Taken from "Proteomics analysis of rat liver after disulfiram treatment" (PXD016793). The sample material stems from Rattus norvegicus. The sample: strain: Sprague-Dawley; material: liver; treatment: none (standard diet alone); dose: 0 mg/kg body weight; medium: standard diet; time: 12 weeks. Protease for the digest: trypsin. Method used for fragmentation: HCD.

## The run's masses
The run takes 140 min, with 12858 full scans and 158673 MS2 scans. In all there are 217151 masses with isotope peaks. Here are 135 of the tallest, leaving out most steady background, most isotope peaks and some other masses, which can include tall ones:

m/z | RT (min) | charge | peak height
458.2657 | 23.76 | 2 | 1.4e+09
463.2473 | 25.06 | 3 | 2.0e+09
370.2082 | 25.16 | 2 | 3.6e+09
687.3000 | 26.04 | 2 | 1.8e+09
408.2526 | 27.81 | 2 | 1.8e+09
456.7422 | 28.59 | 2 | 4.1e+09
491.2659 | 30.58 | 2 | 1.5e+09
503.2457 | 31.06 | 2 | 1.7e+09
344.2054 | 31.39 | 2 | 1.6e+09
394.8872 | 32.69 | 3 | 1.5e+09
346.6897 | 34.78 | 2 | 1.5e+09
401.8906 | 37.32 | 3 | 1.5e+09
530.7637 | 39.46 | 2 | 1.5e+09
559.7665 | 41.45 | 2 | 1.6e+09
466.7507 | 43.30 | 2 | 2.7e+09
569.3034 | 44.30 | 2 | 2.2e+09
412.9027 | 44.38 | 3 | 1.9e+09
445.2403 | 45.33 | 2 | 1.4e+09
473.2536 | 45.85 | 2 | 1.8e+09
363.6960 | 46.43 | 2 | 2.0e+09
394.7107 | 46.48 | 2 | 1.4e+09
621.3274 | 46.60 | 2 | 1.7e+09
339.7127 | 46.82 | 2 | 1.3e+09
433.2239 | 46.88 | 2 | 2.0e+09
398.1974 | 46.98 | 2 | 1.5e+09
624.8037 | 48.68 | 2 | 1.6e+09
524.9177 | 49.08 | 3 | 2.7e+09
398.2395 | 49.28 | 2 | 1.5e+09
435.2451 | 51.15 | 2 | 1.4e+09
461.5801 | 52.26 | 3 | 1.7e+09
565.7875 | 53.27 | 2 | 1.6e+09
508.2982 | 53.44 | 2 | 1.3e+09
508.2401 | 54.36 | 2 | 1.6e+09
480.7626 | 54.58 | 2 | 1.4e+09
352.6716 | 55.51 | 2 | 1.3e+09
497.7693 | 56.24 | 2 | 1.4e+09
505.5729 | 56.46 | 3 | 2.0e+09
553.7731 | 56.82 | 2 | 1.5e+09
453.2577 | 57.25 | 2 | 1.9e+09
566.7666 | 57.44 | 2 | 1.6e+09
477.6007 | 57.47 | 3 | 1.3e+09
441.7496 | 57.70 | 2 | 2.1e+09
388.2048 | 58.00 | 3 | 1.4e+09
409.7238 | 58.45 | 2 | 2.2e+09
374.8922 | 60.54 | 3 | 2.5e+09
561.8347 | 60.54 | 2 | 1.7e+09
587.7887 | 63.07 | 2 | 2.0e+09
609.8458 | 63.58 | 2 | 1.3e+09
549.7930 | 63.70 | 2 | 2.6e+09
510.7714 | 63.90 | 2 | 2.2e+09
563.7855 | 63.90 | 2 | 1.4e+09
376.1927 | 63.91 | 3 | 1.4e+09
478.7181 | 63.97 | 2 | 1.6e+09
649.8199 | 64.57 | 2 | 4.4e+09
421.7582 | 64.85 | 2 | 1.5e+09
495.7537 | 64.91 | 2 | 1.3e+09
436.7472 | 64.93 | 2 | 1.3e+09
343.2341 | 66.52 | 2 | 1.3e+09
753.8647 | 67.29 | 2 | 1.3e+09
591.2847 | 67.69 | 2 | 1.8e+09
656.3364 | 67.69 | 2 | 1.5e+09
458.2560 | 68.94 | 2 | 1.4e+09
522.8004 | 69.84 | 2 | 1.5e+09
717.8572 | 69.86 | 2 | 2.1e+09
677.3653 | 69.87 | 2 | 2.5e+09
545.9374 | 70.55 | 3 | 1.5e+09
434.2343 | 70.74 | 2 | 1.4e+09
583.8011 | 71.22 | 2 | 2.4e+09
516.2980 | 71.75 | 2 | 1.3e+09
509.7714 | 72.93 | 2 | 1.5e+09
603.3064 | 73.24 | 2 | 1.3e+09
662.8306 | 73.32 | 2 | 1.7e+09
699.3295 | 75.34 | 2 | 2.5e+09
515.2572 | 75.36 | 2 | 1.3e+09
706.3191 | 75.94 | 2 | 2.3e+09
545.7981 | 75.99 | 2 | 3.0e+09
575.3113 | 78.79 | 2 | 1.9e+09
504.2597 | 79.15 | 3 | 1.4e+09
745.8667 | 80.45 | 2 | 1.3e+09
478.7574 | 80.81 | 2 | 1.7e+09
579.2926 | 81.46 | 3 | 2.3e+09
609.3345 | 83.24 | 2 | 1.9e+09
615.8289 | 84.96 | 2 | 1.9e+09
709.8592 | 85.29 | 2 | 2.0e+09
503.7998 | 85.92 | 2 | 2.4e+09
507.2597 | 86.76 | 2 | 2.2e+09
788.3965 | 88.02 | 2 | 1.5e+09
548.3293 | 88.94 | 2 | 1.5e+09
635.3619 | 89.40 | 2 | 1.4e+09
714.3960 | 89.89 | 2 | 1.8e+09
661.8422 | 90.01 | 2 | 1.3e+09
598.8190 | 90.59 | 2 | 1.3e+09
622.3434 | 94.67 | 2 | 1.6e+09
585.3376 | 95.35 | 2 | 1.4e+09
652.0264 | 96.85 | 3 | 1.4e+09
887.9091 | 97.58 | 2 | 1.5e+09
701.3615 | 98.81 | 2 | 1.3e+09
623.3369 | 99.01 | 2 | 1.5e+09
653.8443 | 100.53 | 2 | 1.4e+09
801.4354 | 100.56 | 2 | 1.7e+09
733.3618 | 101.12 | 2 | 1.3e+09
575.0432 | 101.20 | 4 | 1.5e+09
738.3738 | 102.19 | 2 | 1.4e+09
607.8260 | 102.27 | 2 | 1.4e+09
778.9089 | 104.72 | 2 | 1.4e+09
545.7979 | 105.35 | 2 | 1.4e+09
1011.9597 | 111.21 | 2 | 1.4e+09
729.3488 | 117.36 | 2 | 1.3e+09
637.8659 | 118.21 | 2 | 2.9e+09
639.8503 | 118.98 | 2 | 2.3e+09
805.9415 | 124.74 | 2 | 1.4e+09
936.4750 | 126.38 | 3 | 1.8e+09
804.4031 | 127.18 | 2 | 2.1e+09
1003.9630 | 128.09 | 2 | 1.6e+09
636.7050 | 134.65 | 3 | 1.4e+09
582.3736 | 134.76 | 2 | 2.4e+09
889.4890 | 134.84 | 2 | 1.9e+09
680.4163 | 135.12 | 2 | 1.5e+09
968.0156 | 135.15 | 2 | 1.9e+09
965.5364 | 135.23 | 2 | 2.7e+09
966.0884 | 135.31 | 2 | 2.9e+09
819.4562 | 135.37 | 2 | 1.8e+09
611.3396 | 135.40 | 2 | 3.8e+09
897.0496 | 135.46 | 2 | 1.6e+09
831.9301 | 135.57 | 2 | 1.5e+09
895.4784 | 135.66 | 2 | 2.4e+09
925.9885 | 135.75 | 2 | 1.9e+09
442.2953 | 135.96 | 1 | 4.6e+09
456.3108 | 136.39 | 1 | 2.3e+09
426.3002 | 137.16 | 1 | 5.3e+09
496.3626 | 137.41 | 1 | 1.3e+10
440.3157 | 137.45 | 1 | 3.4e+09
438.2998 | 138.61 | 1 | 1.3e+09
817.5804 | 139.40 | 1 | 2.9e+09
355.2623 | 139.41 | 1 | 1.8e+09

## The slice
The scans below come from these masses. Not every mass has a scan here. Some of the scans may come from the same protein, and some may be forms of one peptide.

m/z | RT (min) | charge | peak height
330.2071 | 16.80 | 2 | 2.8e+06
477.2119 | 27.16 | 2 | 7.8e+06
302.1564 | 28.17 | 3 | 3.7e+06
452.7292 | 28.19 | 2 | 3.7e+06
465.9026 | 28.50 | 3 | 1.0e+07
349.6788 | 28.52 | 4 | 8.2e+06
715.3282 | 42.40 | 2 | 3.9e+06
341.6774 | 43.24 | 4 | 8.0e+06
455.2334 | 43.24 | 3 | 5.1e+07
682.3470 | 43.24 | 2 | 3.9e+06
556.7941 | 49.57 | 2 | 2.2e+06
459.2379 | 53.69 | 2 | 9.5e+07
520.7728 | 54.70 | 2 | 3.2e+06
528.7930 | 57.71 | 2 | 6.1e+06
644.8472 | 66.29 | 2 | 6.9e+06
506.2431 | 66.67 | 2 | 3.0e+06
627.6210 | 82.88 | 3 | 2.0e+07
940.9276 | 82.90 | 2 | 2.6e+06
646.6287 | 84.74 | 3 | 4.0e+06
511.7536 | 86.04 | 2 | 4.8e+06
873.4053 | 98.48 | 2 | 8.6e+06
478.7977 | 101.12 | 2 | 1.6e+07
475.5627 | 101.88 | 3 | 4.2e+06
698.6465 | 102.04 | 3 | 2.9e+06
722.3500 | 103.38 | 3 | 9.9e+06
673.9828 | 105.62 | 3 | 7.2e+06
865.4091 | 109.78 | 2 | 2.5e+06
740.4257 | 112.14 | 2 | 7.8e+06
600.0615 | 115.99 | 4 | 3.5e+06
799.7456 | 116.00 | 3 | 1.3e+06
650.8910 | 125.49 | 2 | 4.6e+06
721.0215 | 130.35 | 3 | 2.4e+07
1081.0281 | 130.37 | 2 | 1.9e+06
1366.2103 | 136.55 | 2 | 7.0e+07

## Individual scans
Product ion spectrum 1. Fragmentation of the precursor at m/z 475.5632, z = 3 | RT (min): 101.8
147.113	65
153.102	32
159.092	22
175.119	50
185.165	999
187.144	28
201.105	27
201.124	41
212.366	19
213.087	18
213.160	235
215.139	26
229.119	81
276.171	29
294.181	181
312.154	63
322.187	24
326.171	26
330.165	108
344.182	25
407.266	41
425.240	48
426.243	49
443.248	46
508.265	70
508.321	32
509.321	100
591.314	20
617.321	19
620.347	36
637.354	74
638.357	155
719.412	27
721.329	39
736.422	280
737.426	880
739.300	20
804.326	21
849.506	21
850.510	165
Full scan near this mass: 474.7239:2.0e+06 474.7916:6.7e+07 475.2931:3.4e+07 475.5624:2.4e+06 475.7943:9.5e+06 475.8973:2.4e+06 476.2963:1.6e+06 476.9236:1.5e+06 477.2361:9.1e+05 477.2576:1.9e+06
Candidate sequences:
1. FFHENEIWFR | 90%
Peak assignments: 159.09 (W immonium), 175.12 (y1), 322.19 (y2), 508.27 (y3), 804.33 (b6)
Likely also present: VIVETLFK (2+), giving 147.11 (y1), 213.16 (b2), 294.18 (y2), 407.27 (y3), 637.35 (y5), 736.42 (y6), 849.51 (y7)

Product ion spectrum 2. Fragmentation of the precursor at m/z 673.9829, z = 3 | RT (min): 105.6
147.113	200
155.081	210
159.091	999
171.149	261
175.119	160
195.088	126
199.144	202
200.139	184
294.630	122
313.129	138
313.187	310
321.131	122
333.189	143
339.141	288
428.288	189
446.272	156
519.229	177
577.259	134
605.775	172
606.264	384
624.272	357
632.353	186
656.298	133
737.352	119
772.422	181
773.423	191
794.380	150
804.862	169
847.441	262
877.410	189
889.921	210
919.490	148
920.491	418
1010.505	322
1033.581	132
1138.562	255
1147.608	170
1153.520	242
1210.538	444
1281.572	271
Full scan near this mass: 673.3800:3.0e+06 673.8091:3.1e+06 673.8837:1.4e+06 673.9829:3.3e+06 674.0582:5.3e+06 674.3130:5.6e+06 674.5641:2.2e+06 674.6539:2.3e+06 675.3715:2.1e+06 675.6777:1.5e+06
Candidate sequences:
1. SGPGLSDMHQYSQWLASR | 99%
Peak assignments: 159.09 (W immonium), 175.12 (y1), 333.19 (y3), 446.27 (y4), 632.35 (y5), 804.86 (y13++), 847.44 (y7), 889.92 (y15++), 1010.51 (y8), 1138.56 (y9)

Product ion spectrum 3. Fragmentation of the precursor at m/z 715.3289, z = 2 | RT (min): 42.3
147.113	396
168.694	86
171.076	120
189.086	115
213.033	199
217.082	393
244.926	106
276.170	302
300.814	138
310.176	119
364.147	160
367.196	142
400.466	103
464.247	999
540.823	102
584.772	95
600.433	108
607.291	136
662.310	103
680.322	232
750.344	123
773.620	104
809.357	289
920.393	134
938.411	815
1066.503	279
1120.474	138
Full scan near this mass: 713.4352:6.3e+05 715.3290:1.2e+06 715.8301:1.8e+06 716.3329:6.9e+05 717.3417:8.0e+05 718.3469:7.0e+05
Candidate sequences:
1. TDFKEESEPGYK | 99%
Peak assignments: 147.11 (y1), 189.09 (a2), 217.08 (b2), 276.17 (int. FK), 310.18 (y2), 364.15 (b3), 367.20 (y3), 464.25 (y4), 607.29 (y10++), 662.31 (y6-H2O), 680.32 (y6), 809.36 (y7), 920.39 (y8-H2O), 938.41 (y8), 1066.50 (y9), 1120.47 (b10)

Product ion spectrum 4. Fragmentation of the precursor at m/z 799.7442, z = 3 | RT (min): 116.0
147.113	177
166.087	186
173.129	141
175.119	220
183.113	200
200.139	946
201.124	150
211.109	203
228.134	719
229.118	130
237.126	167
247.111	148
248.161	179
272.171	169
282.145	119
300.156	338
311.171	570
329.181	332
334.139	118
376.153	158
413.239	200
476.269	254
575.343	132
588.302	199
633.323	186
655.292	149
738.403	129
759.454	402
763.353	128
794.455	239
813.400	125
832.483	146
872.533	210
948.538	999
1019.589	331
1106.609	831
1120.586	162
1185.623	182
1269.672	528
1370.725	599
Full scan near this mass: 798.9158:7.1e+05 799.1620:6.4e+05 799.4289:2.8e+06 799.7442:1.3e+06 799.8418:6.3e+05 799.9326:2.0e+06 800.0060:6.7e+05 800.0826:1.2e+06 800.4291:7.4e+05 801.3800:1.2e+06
Candidate sequences:
1. (ac)-MESHKPSTNKDDLIFNIIPR | 90%
Peak assignments: 175.12 (y1), 272.17 (y2), 655.29 (b5), 759.45 (y6), 763.35 (b13++), 872.53 (y7)

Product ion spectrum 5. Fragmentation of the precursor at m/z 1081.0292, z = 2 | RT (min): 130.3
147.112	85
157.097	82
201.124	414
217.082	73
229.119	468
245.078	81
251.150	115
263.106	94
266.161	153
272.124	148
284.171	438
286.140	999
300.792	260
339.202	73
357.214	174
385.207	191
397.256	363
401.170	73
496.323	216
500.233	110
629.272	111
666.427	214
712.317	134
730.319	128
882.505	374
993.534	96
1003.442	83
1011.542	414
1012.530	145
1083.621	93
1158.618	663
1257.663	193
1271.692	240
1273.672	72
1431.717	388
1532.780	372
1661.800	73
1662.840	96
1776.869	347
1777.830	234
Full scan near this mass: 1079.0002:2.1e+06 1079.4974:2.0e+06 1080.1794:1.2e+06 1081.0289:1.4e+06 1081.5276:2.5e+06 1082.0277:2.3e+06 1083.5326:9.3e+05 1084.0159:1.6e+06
Candidate sequences:
1. DLGVDETC(cam)LFESEGLVLHK | 99%
Peak assignments: 147.11 (y1), 157.10 (int. GV), 201.12 (a2), 217.08 (int. ES), 229.12 (b2), 245.08 (int. DE), 251.15 (int. LH), 266.16 (y2-H2O), 272.12 (int. GVD), 284.17 (y2), 286.14 (b3), 357.21 (a4), 385.21 (b4), 397.26 (y3), 496.32 (y4), 500.23 (b5), 629.27 (b6), 666.43 (y6), 712.32 (b7-H2O), 730.32 (b7), 882.51 (y8), 993.53 (y9-H2O), 1003.44 (b9), 1011.54 (y9), 1158.62 (y10), 1271.69 (y11), 1431.72 (y12), 1532.78 (y13), 1661.80 (y14), 1776.87 (y15)

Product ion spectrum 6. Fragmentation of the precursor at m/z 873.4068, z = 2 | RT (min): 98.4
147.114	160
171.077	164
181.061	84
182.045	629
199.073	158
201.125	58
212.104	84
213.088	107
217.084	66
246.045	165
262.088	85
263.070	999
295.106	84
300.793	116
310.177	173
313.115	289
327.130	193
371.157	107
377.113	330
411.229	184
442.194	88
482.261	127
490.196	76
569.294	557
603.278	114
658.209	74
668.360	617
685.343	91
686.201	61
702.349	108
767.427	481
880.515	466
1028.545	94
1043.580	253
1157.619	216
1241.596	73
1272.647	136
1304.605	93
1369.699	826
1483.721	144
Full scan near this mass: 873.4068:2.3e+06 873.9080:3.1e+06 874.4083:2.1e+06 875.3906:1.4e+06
Candidate sequences:
1. DM(ox)NPDNYLVVSATYK | 99%
Peak assignments: 147.11 (y1), 199.07 (b2-CH4SO), 212.10 (int. NP), 213.09 (int. PD), 262.09 (int. M(ox)N), 263.07 (b2), 310.18 (y2), 313.12 (b3-CH4SO), 327.13 (int. NPD), 377.11 (b3), 411.23 (y3), 482.26 (y4), 490.20 (int. PDNY), 569.29 (y5), 603.28 (int. PDNYL), 668.36 (y6), 686.20 (b6-NH3), 702.35 (int. PDNYLV), 767.43 (y7), 880.52 (y8), 1043.58 (y9), 1157.62 (y10), 1272.65 (y11), 1369.70 (y12)

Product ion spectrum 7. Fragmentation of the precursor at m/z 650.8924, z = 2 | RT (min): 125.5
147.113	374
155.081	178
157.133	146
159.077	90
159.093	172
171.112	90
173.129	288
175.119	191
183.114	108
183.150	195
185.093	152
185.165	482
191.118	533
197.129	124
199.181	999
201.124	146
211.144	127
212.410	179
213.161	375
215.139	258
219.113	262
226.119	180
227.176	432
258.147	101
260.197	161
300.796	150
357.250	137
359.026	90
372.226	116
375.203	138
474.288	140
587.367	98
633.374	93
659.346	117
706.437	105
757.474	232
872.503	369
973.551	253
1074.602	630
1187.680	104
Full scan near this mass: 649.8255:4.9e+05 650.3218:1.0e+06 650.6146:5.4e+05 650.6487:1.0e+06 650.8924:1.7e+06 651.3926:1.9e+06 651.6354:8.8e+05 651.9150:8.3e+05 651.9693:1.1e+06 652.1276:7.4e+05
Candidate sequences:
1. ILTTDGLIDVIK | 99%
Peak assignments: 147.11 (y1), 171.11 (int. GL), 185.17 (int. VI-CO), 197.13 (int. LT-H2O), 199.18 (a2), 213.16 (int. VI), 215.14 (int. LT), 227.18 (b2), 260.20 (y2), 474.29 (y4), 587.37 (y5), 757.47 (y7), 872.50 (y8), 973.55 (y9), 1074.60 (y10), 1187.68 (y11)

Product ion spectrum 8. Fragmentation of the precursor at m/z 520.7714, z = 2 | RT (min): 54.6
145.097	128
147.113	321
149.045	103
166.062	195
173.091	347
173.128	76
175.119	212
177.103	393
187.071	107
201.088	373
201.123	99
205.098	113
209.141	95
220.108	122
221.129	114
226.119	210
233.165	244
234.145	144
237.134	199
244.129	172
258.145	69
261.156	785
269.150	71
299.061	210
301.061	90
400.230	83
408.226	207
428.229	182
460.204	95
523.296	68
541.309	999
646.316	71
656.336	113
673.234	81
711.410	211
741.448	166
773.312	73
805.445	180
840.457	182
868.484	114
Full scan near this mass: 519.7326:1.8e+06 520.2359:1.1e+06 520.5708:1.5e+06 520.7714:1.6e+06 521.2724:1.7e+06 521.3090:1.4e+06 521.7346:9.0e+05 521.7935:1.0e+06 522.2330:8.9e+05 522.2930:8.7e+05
Candidate sequences:
1. AEEGLPTAPR | 90%
Peak assignments: 173.09 (a2), 175.12 (y1), 201.09 (b2), 523.30 (y5-H2O), 541.31 (y5), 711.41 (y7), 840.46 (y8)

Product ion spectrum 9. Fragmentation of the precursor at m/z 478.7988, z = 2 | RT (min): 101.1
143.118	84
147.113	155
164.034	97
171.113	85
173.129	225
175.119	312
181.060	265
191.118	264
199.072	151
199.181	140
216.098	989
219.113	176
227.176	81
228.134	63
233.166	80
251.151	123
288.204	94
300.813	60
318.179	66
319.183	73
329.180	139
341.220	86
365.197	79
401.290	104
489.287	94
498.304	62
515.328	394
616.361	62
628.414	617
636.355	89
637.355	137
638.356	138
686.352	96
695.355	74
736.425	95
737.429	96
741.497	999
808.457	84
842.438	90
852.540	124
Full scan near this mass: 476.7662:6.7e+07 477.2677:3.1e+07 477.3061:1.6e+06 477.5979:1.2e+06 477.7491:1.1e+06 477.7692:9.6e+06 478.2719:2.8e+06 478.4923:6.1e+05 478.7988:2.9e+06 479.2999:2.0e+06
Candidate sequences:
1. SQLLNLIR | 99%
Peak assignments: 175.12 (y1), 199.07 (b2-NH3), 199.18 (int. LL-CO), 216.10 (b2), 227.18 (int. LL), 228.13 (int. LN), 288.20 (y2), 329.18 (b3), 341.22 (int. LLN), 401.29 (y3), 498.30 (y4-NH3), 515.33 (y4), 628.41 (y5), 741.50 (y6), 852.54 (y7-NH3)

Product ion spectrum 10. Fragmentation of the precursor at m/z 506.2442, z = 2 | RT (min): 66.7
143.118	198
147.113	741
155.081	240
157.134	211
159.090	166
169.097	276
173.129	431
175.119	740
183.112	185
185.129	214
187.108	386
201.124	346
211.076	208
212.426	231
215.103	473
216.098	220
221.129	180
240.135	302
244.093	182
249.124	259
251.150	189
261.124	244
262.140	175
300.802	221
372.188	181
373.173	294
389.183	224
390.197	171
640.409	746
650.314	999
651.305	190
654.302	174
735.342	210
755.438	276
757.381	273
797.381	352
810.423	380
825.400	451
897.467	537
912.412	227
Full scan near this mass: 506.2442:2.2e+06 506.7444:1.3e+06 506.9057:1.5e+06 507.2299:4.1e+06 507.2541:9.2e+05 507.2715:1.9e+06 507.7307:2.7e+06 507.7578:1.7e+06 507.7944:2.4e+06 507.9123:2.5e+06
Candidate sequences:
1. VDFPYQDK | 99%
Peak assignments: 147.11 (y1), 187.11 (a2), 215.10 (b2), 262.14 (y2), 372.19 (y3-H2O), 373.17 (y3-NH3), 389.18 (int. PYQ), 390.20 (y3), 650.31 (y5), 797.38 (y6), 912.41 (y7)

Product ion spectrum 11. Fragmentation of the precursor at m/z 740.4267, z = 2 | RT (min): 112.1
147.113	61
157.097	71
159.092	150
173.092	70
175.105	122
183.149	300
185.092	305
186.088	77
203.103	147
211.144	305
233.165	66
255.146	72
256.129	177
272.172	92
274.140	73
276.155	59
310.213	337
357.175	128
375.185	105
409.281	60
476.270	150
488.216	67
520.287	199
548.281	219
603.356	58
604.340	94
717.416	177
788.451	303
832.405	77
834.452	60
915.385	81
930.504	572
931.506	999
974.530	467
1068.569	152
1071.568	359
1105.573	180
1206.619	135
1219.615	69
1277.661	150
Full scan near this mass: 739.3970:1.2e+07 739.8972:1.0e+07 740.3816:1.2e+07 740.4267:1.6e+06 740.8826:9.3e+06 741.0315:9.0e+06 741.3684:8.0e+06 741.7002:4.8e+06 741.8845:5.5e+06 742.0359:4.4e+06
Candidate sequences:
1. PIVVPGDVIVSAEGK | 70%
2. something unlisted | 30%
Peak assignments: 147.11 (y1), 183.15 (a2), 211.14 (b2), 310.21 (b3), 409.28 (b4), 1071.57 (y11)

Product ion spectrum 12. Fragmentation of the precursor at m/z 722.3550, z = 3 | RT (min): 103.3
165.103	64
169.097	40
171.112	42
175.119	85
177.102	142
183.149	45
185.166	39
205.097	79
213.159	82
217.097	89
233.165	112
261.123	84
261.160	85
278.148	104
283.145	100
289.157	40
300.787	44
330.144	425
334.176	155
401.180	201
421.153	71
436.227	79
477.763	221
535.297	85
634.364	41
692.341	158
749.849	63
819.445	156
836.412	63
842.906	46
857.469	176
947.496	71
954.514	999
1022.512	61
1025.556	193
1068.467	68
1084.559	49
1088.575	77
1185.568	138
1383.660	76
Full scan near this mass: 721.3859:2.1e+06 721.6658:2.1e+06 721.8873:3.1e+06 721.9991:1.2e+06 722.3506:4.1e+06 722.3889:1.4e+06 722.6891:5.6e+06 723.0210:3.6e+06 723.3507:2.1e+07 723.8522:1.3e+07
Candidate sequences:
1. LGYFSVDPDSHQGQVVFNR | 99%
Peak assignments: 171.11 (b2), 175.12 (y1), 289.16 (y2), 334.18 (b3), 436.23 (y3), 535.30 (y4), 634.36 (y5), 692.34 (y12++), 749.85 (y13++), 819.45 (y7), 842.91 (y15++), 947.50 (y8), 1084.56 (y9), 1383.66 (y12)

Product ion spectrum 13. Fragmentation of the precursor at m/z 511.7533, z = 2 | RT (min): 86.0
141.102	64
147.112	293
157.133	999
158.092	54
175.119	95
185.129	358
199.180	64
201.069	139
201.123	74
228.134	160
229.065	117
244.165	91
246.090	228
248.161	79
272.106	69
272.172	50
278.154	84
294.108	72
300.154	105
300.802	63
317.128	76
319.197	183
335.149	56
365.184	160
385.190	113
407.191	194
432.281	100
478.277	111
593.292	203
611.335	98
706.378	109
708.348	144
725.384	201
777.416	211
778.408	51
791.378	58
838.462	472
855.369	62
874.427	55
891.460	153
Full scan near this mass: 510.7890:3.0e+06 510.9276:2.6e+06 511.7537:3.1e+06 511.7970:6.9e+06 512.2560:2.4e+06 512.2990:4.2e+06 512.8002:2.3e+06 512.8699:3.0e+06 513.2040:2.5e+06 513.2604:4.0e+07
Candidate sequences:
1. MNALDLSMK | 99%
Peak assignments: 147.11 (y1), 229.07 (b2-NH3), 246.09 (b2), 278.15 (y2), 300.15 (int. ALD), 317.13 (b3), 365.18 (y3), 593.29 (y5), 706.38 (y6), 777.42 (y7), 874.43 (y8-NH3), 891.46 (y8)

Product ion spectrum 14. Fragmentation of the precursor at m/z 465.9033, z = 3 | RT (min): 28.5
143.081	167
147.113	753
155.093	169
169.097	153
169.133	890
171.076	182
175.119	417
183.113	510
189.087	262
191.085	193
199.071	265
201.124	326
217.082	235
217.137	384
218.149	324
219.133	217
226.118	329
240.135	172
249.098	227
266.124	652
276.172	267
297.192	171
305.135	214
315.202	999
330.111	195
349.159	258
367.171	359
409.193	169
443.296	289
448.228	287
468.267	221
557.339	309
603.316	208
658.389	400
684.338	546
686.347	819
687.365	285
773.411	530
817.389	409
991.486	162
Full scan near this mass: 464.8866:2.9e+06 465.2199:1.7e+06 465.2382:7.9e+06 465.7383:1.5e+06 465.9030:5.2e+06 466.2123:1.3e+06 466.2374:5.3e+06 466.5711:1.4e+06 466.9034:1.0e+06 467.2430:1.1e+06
Candidate sequences:
1. FKESMDTNKPAK | 99%
Peak assignments: 147.11 (y1), 201.12 (y2-NH3), 218.15 (y2), 276.17 (b2), 297.19 (y3-H2O), 315.20 (y3), 443.30 (y4), 557.34 (y5), 658.39 (y6), 773.41 (y7), 991.49 (y9)

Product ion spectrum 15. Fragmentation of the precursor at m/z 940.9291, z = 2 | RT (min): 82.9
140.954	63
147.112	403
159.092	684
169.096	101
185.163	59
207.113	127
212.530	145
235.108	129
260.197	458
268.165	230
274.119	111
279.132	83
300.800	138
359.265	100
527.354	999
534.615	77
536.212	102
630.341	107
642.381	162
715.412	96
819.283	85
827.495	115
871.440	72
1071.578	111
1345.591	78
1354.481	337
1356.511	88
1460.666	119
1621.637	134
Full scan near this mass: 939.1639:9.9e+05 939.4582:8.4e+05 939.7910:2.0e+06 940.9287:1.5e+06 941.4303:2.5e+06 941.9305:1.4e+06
Candidate sequences:
1. FSWDNC(cam)DEGKDPAVIK | 99%
Peak assignments: 147.11 (y1), 159.09 (W immonium), 169.10 (int. PA), 207.11 (a2), 235.11 (b2), 260.20 (y2), 268.17 (int. PAV), 274.12 (int. SW), 359.27 (y3), 527.35 (y5), 536.21 (b4), 642.38 (y6), 827.50 (y8), 1460.67 (y13)

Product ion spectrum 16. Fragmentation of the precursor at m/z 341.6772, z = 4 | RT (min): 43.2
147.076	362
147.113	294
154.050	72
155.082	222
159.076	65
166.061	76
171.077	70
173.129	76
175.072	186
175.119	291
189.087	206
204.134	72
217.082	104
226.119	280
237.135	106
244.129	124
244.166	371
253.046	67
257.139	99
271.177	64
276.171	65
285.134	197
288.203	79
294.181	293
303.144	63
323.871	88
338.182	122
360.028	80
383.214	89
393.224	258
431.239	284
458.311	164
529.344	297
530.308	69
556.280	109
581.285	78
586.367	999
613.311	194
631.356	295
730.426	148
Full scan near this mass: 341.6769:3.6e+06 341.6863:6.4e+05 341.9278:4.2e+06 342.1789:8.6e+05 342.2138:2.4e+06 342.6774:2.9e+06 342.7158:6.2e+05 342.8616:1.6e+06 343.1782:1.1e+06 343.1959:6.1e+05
Candidate sequences:
1. SSSEDKVTVHFK | 99%
Peak assignments: 147.08 (a2), 147.11 (y1), 175.07 (b2), 276.17 (y2-H2O), 294.18 (y2), 338.18 (int. TVH), 431.24 (y3), 530.31 (y4), 631.36 (y5), 730.43 (y6)

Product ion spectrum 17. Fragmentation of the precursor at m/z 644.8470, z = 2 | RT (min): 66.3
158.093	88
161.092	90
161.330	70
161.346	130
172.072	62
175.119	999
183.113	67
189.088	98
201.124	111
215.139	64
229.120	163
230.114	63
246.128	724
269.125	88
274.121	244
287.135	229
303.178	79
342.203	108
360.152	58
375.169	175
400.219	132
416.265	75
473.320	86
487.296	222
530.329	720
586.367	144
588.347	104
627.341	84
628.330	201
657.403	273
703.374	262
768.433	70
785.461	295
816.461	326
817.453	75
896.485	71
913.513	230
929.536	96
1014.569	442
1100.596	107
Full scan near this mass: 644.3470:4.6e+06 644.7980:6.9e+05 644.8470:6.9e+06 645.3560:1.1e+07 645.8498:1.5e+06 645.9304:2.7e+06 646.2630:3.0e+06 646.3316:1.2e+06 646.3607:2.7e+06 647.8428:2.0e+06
Candidate sequences:
1. STGNLLDDAVKR | 99%
Peak assignments: 158.09 (y1-NH3), 161.09 (a2), 175.12 (y1), 189.09 (b2), 342.20 (int. LLD), 360.15 (b4), 400.22 (y7-NH3++), 473.32 (y4), 588.35 (y5), 703.37 (y6), 816.46 (y7), 929.54 (y8), 1100.60 (y10)
Likely also present: C(cam)LTQQAVALQR (2+), giving 274.12 (b2), 303.18 (y2), 375.17 (b3), 416.27 (y3), 487.30 (y4), 586.37 (y5), 657.40 (y6), 785.46 (y7), 1014.57 (y9)

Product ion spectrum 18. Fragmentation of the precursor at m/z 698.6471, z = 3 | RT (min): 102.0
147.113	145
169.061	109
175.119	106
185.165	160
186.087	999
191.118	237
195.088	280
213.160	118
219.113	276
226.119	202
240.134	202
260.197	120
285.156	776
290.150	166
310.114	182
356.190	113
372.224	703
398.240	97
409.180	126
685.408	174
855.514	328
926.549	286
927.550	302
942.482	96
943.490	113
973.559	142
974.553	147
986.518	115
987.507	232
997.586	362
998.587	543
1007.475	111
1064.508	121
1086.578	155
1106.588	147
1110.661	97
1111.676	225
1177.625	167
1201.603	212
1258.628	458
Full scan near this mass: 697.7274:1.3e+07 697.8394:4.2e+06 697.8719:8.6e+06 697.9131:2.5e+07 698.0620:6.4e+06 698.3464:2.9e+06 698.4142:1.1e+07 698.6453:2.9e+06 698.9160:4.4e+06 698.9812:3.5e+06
Candidate sequences:
1. LC(cam)HC(cam)PAGYAGPFC(cam)DLDLK | 60%
2. something unlisted | 40%
Peak assignments: 147.11 (y1), 260.20 (y2), 1007.48 (y8), 1064.51 (y9)

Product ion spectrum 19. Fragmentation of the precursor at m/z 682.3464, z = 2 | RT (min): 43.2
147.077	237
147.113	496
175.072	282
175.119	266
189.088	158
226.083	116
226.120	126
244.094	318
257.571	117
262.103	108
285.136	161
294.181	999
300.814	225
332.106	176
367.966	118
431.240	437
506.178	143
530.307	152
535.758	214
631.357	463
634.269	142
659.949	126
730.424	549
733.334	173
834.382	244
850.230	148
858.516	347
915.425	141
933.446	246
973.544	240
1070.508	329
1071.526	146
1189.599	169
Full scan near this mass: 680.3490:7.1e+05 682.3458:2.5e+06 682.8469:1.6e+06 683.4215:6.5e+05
The same neutral mass as scan 16, at another charge and at about the same time. Shared peaks include scan 16's b2, y1, y2, y3, y4, y5 and y6.
Candidate sequences:
1. SSSEDKVTVHFK | 99%
Peak assignments: 147.08 (a2), 147.11 (y1), 175.07 (b2), 244.09 (b3-H2O), 262.10 (b3), 285.14 (int. HF), 294.18 (y2), 332.11 (int. SED), 431.24 (y3), 506.18 (b5), 530.31 (y4), 535.76 (b10++), 631.36 (y5), 634.27 (b6), 730.42 (y6), 733.33 (b7), 834.38 (b8), 858.52 (y7), 933.45 (b9), 973.54 (y8), 1070.51 (b10)

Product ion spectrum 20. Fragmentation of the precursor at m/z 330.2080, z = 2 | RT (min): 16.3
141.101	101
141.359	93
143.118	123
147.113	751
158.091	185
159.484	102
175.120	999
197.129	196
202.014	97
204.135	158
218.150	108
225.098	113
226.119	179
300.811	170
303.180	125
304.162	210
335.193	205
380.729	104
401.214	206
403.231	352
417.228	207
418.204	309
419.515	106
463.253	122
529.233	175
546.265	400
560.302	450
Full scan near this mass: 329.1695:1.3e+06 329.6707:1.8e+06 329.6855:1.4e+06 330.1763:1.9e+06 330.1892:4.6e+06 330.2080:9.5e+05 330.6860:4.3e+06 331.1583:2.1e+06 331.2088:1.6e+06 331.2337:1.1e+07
Candidate sequences: unknown

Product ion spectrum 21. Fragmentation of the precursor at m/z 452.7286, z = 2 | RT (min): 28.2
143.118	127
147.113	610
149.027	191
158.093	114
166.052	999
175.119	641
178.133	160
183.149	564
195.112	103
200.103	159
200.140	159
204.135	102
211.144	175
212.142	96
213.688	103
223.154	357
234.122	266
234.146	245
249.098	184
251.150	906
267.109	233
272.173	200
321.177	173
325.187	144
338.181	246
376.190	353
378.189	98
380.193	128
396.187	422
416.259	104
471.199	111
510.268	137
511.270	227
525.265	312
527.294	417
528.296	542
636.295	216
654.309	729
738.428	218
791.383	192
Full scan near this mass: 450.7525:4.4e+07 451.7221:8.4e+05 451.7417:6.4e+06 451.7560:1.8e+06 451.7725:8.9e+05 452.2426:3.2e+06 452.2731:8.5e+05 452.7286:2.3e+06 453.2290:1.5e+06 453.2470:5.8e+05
Candidate sequences:
1. LHEGFSSK | 99%
Peak assignments: 147.11 (y1), 223.15 (a2), 234.15 (y2), 251.15 (b2), 321.18 (y3), 380.19 (b3), 396.19 (y7++), 471.20 (int. HEGF), 525.27 (y5), 636.30 (y6-H2O), 654.31 (y6)

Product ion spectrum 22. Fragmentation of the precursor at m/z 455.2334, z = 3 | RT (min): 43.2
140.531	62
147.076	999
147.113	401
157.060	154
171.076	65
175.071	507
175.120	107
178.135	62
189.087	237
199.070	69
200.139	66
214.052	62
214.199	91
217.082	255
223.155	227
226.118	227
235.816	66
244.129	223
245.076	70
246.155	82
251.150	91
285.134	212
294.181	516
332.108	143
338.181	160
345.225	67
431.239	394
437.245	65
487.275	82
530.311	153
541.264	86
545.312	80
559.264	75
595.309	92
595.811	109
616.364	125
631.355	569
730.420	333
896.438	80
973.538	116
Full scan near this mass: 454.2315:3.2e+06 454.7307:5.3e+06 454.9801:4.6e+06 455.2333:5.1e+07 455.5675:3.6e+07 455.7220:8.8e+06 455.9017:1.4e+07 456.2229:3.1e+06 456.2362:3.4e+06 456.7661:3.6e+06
Same neutral mass as scan 19, at another charge and at about the same time. Recurring here: that scan's b2, y1, y2, y3, y4, y5, y6 and y8.
Candidate sequences:
1. SSSEDKVTVHFK | 99%
Peak assignments: 147.08 (a2), 147.11 (y1), 157.06 (b2-H2O), 175.07 (b2), 189.09 (int. SE-CO), 199.07 (int. SE-H2O), 217.08 (int. SE), 244.13 (int. DK), 245.08 (int. ED), 285.13 (int. HF), 294.18 (y2), 332.11 (int. SED), 338.18 (int. TVH), 431.24 (y3), 487.28 (y8++), 530.31 (y4), 595.31 (y10++), 595.81 (y10++ isotope), 631.36 (y5), 730.42 (y6), 973.54 (y8)

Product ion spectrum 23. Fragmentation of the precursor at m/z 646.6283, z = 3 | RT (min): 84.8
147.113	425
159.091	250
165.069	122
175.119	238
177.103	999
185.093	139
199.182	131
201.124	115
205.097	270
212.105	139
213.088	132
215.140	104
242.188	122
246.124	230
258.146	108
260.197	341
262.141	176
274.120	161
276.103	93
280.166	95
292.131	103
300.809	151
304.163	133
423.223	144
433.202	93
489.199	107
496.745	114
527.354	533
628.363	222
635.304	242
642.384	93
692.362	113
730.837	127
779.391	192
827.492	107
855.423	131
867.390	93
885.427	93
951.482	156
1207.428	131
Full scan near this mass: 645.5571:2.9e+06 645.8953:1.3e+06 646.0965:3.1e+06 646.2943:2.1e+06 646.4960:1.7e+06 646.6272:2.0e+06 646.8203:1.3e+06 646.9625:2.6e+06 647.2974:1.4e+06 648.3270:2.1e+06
Compared with scan 15, the neutral mass is about 57.02 Da heavier. Shared peaks include that scan's y1, y2, y5, y6 and y8. Moved by the same mass: scan 15's b2 to 292.13 (b3 here).
Candidate sequences:
1. GFSWDNC(cam)DEGKDPAVIK | 99%
Peak assignments: 147.11 (y1), 159.09 (W immonium), 177.10 (a2), 185.09 (int. DP-CO), 205.10 (b2), 213.09 (int. DP), 242.19 (y2-H2O), 260.20 (y2), 274.12 (b3-H2O), 292.13 (b3), 527.35 (y5), 642.38 (y6), 730.84 (y13++), 827.49 (y8), 867.39 (y15++)

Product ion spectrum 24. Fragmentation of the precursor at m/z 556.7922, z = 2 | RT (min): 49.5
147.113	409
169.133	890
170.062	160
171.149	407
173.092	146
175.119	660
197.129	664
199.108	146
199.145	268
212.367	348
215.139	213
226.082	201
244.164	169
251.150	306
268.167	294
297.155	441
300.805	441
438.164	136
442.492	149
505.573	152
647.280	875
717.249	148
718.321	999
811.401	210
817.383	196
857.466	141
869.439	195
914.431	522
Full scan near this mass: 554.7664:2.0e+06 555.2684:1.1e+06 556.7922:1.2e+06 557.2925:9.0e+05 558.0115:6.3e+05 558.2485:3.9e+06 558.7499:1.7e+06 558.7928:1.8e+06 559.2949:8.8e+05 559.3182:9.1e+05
Candidate sequences:
1. VVPVAPC(cam)ENK | 99%
Peak assignments: 147.11 (y1), 171.15 (a2), 199.15 (b2), 268.17 (int. PVA), 647.28 (y5), 718.32 (y6), 817.38 (y7), 914.43 (y8)

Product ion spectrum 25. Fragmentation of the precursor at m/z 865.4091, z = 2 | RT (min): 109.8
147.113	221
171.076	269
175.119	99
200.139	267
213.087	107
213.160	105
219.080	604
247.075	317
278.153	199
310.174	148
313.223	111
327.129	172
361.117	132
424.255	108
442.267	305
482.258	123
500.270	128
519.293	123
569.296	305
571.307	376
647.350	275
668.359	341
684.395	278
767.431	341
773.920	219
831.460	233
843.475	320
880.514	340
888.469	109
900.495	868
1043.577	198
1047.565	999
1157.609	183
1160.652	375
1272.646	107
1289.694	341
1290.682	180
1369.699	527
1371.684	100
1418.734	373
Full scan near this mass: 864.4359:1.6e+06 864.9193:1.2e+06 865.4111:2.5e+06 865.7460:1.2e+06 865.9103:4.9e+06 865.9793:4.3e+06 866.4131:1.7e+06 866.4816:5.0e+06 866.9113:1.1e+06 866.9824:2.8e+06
Compared with scan 6, this peptide measures about 16.00 Da lighter. Shared peaks include that scan's y5, y6, y7, y8, y9, y10, y11 and y12. Moved by the same mass: scan 6's b2 to 247.08, b3 to 361.12.
Candidate sequences:
1. DMNPDNYLVVSATYK | 99%
Peak assignments: 147.11 (y1), 219.08 (a2), 247.08 (b2), 310.17 (y2), 327.13 (int. NPD), 361.12 (b3), 482.26 (y4), 569.30 (y5), 668.36 (y6), 767.43 (y7), 880.51 (y8), 1043.58 (y9), 1157.61 (y10), 1272.65 (y11), 1369.70 (y12)
Likely also present: IAKEEIFGPVQQIMK (2+), giving 278.15 (y2), 313.22 (b3), 442.27 (b4), 519.29 (y4), 571.31 (b5), 647.35 (y5), 684.40 (b6), 831.46 (b7), 843.48 (y7), 900.50 (y8), 1047.57 (y9), 1160.65 (y10), 1289.69 (y11), 1418.73 (y12)

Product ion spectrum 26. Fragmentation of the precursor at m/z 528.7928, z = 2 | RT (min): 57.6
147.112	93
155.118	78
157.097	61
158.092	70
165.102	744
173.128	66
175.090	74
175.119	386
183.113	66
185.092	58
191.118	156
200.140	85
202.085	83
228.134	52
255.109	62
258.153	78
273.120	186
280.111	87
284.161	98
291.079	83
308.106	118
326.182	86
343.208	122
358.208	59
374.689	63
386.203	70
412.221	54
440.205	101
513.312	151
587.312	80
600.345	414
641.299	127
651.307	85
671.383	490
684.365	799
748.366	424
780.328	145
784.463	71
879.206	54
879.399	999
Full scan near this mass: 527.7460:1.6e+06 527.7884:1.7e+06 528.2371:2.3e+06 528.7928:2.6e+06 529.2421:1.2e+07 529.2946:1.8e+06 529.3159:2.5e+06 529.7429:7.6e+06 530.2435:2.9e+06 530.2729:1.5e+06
Candidate sequences:
1. ASNLASGIPAR | 99%
Peak assignments: 158.09 (y1-NH3), 175.12 (y1), 255.11 (b3-H2O), 273.12 (b3), 326.18 (y3-NH3), 343.21 (y3), 358.21 (a4), 386.20 (b4), 513.31 (y5), 600.35 (y6), 671.38 (y7), 784.46 (y8)

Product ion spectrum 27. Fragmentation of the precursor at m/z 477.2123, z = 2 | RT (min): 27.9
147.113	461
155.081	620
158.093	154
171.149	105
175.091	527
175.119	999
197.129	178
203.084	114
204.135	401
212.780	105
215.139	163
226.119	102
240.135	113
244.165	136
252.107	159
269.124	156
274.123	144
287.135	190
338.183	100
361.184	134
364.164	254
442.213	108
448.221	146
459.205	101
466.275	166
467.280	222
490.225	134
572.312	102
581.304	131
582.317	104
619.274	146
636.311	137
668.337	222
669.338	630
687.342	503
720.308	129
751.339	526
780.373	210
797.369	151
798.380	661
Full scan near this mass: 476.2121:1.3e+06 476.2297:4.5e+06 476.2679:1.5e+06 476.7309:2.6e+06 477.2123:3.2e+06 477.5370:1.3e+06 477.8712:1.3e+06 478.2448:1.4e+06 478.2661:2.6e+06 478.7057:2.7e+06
Candidate sequences:
1. AMDNM(ox)TVR | 90%
Peak assignments: 158.09 (y1-NH3), 175.09 (a2), 175.12 (y1), 203.08 (b2), 572.31 (y5-CH4SO), 636.31 (y5), 687.34 (y6-CH4SO), 751.34 (y6)

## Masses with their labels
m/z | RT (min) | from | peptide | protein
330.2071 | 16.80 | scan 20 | unassigned | -
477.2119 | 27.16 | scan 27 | AMDNM(ox)TVR | Fdx1
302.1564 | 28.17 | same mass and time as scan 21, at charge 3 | LHEGFSSK | F12
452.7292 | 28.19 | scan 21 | LHEGFSSK | F12
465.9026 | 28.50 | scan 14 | FKESMDTNKPAK | Gas2
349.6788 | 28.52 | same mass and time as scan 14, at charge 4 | FKESMDTNKPAK | Gas2
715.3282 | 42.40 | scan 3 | TDFKEESEPGYK | Qars1
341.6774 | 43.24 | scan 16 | SSSEDKVTVHFK | Fdx1
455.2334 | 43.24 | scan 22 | SSSEDKVTVHFK | Fdx1
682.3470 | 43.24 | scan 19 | SSSEDKVTVHFK | Fdx1
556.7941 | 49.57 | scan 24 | VVPVAPC(cam)ENK | UPF0688 protein C1orf174 homolog (Q5M951)
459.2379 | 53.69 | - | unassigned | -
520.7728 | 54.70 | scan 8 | AEEGLPTAPR | UPF0688 protein C1orf174 homolog (Q5M951)
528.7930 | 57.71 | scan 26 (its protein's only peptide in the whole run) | ASNLASGIPAR | Ig-like domain-containing protein (F1LYU4) (rests on one peptide)
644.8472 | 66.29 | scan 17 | STGNLLDDAVKR | Gas2
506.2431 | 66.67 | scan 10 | VDFPYQDK | Chac2
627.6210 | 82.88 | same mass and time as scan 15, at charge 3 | FSWDNC(cam)DEGKDPAVIK | Gm2a
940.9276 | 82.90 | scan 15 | FSWDNC(cam)DEGKDPAVIK | Gm2a
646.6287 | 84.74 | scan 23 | GFSWDNC(cam)DEGKDPAVIK | Gm2a
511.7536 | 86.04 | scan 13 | MNALDLSMK | Hmox2
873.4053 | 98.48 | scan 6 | DM(ox)NPDNYLVVSATYK | Gas2
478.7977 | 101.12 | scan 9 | SQLLNLIR | Hdhd2
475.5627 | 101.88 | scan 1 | FFHENEIWFR | F12
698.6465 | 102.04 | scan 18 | LC(cam)HC(cam)PAGYAGPFC(cam)DLDLK (uncertain) | F12, if the peptide is right
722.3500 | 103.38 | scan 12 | LGYFSVDPDSHQGQVVFNR | Qars1
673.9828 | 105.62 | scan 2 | SGPGLSDMHQYSQWLASR | Gas2
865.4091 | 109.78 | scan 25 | DMNPDNYLVVSATYK | Gas2
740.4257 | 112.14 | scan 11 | PIVVPGDVIVSAEGK (uncertain) | Gm2a, if the peptide is right
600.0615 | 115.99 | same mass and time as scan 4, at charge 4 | (ac)-MESHKPSTNKDDLIFNIIPR | Tmem126a
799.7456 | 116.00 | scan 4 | (ac)-MESHKPSTNKDDLIFNIIPR | Tmem126a
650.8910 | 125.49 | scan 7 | ILTTDGLIDVIK | Mrps21
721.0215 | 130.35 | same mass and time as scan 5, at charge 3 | DLGVDETC(cam)LFESEGLVLHK | Gas2
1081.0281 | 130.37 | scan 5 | DLGVDETC(cam)LFESEGLVLHK | Gas2
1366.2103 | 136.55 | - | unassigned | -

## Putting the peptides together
- Scans 1 and 21: 2 peptides of Coagulation factor XII (F12, D3ZTE0). These scans cover residues 142-151 and 430-437 of its 595 residues. Scan 18 may belong here too.
- Scans 2, 5, 6, 14, 17 and 25: 5 peptides of Similar to growth arrest-specific protein 2-mouse (Predicted), isoform CRA_b (Gas2, A6JBH5). These scans cover residues 12-29, 79-90, 123-141, 198-209 and 294-308 of its 314 residues.
- Scans 3 and 12: 2 peptides of Glutamine--tRNA ligase (Qars1, Q66H61). These scans cover residues 617-628 and 746-764 of its 775 residues.
- Scans 8 and 24: 2 peptides of UPF0688 protein C1orf174 homolog (Q5M951). These scans cover residues 86-95 and 129-138 of its 222 residues.
- Scans 15 and 23: 2 peptides of Ganglioside GM2 activator (Gm2a, A0A8I6A5G9). These scans cover residues 59-75 of its 219 residues. Scan 11 may belong here too.
- Scans 16, 19, 22 and 27: 2 peptides of Adrenodoxin, mitochondrial (Fdx1, P24483). These scans cover residues 65-76 and 163-170 of its 188 residues.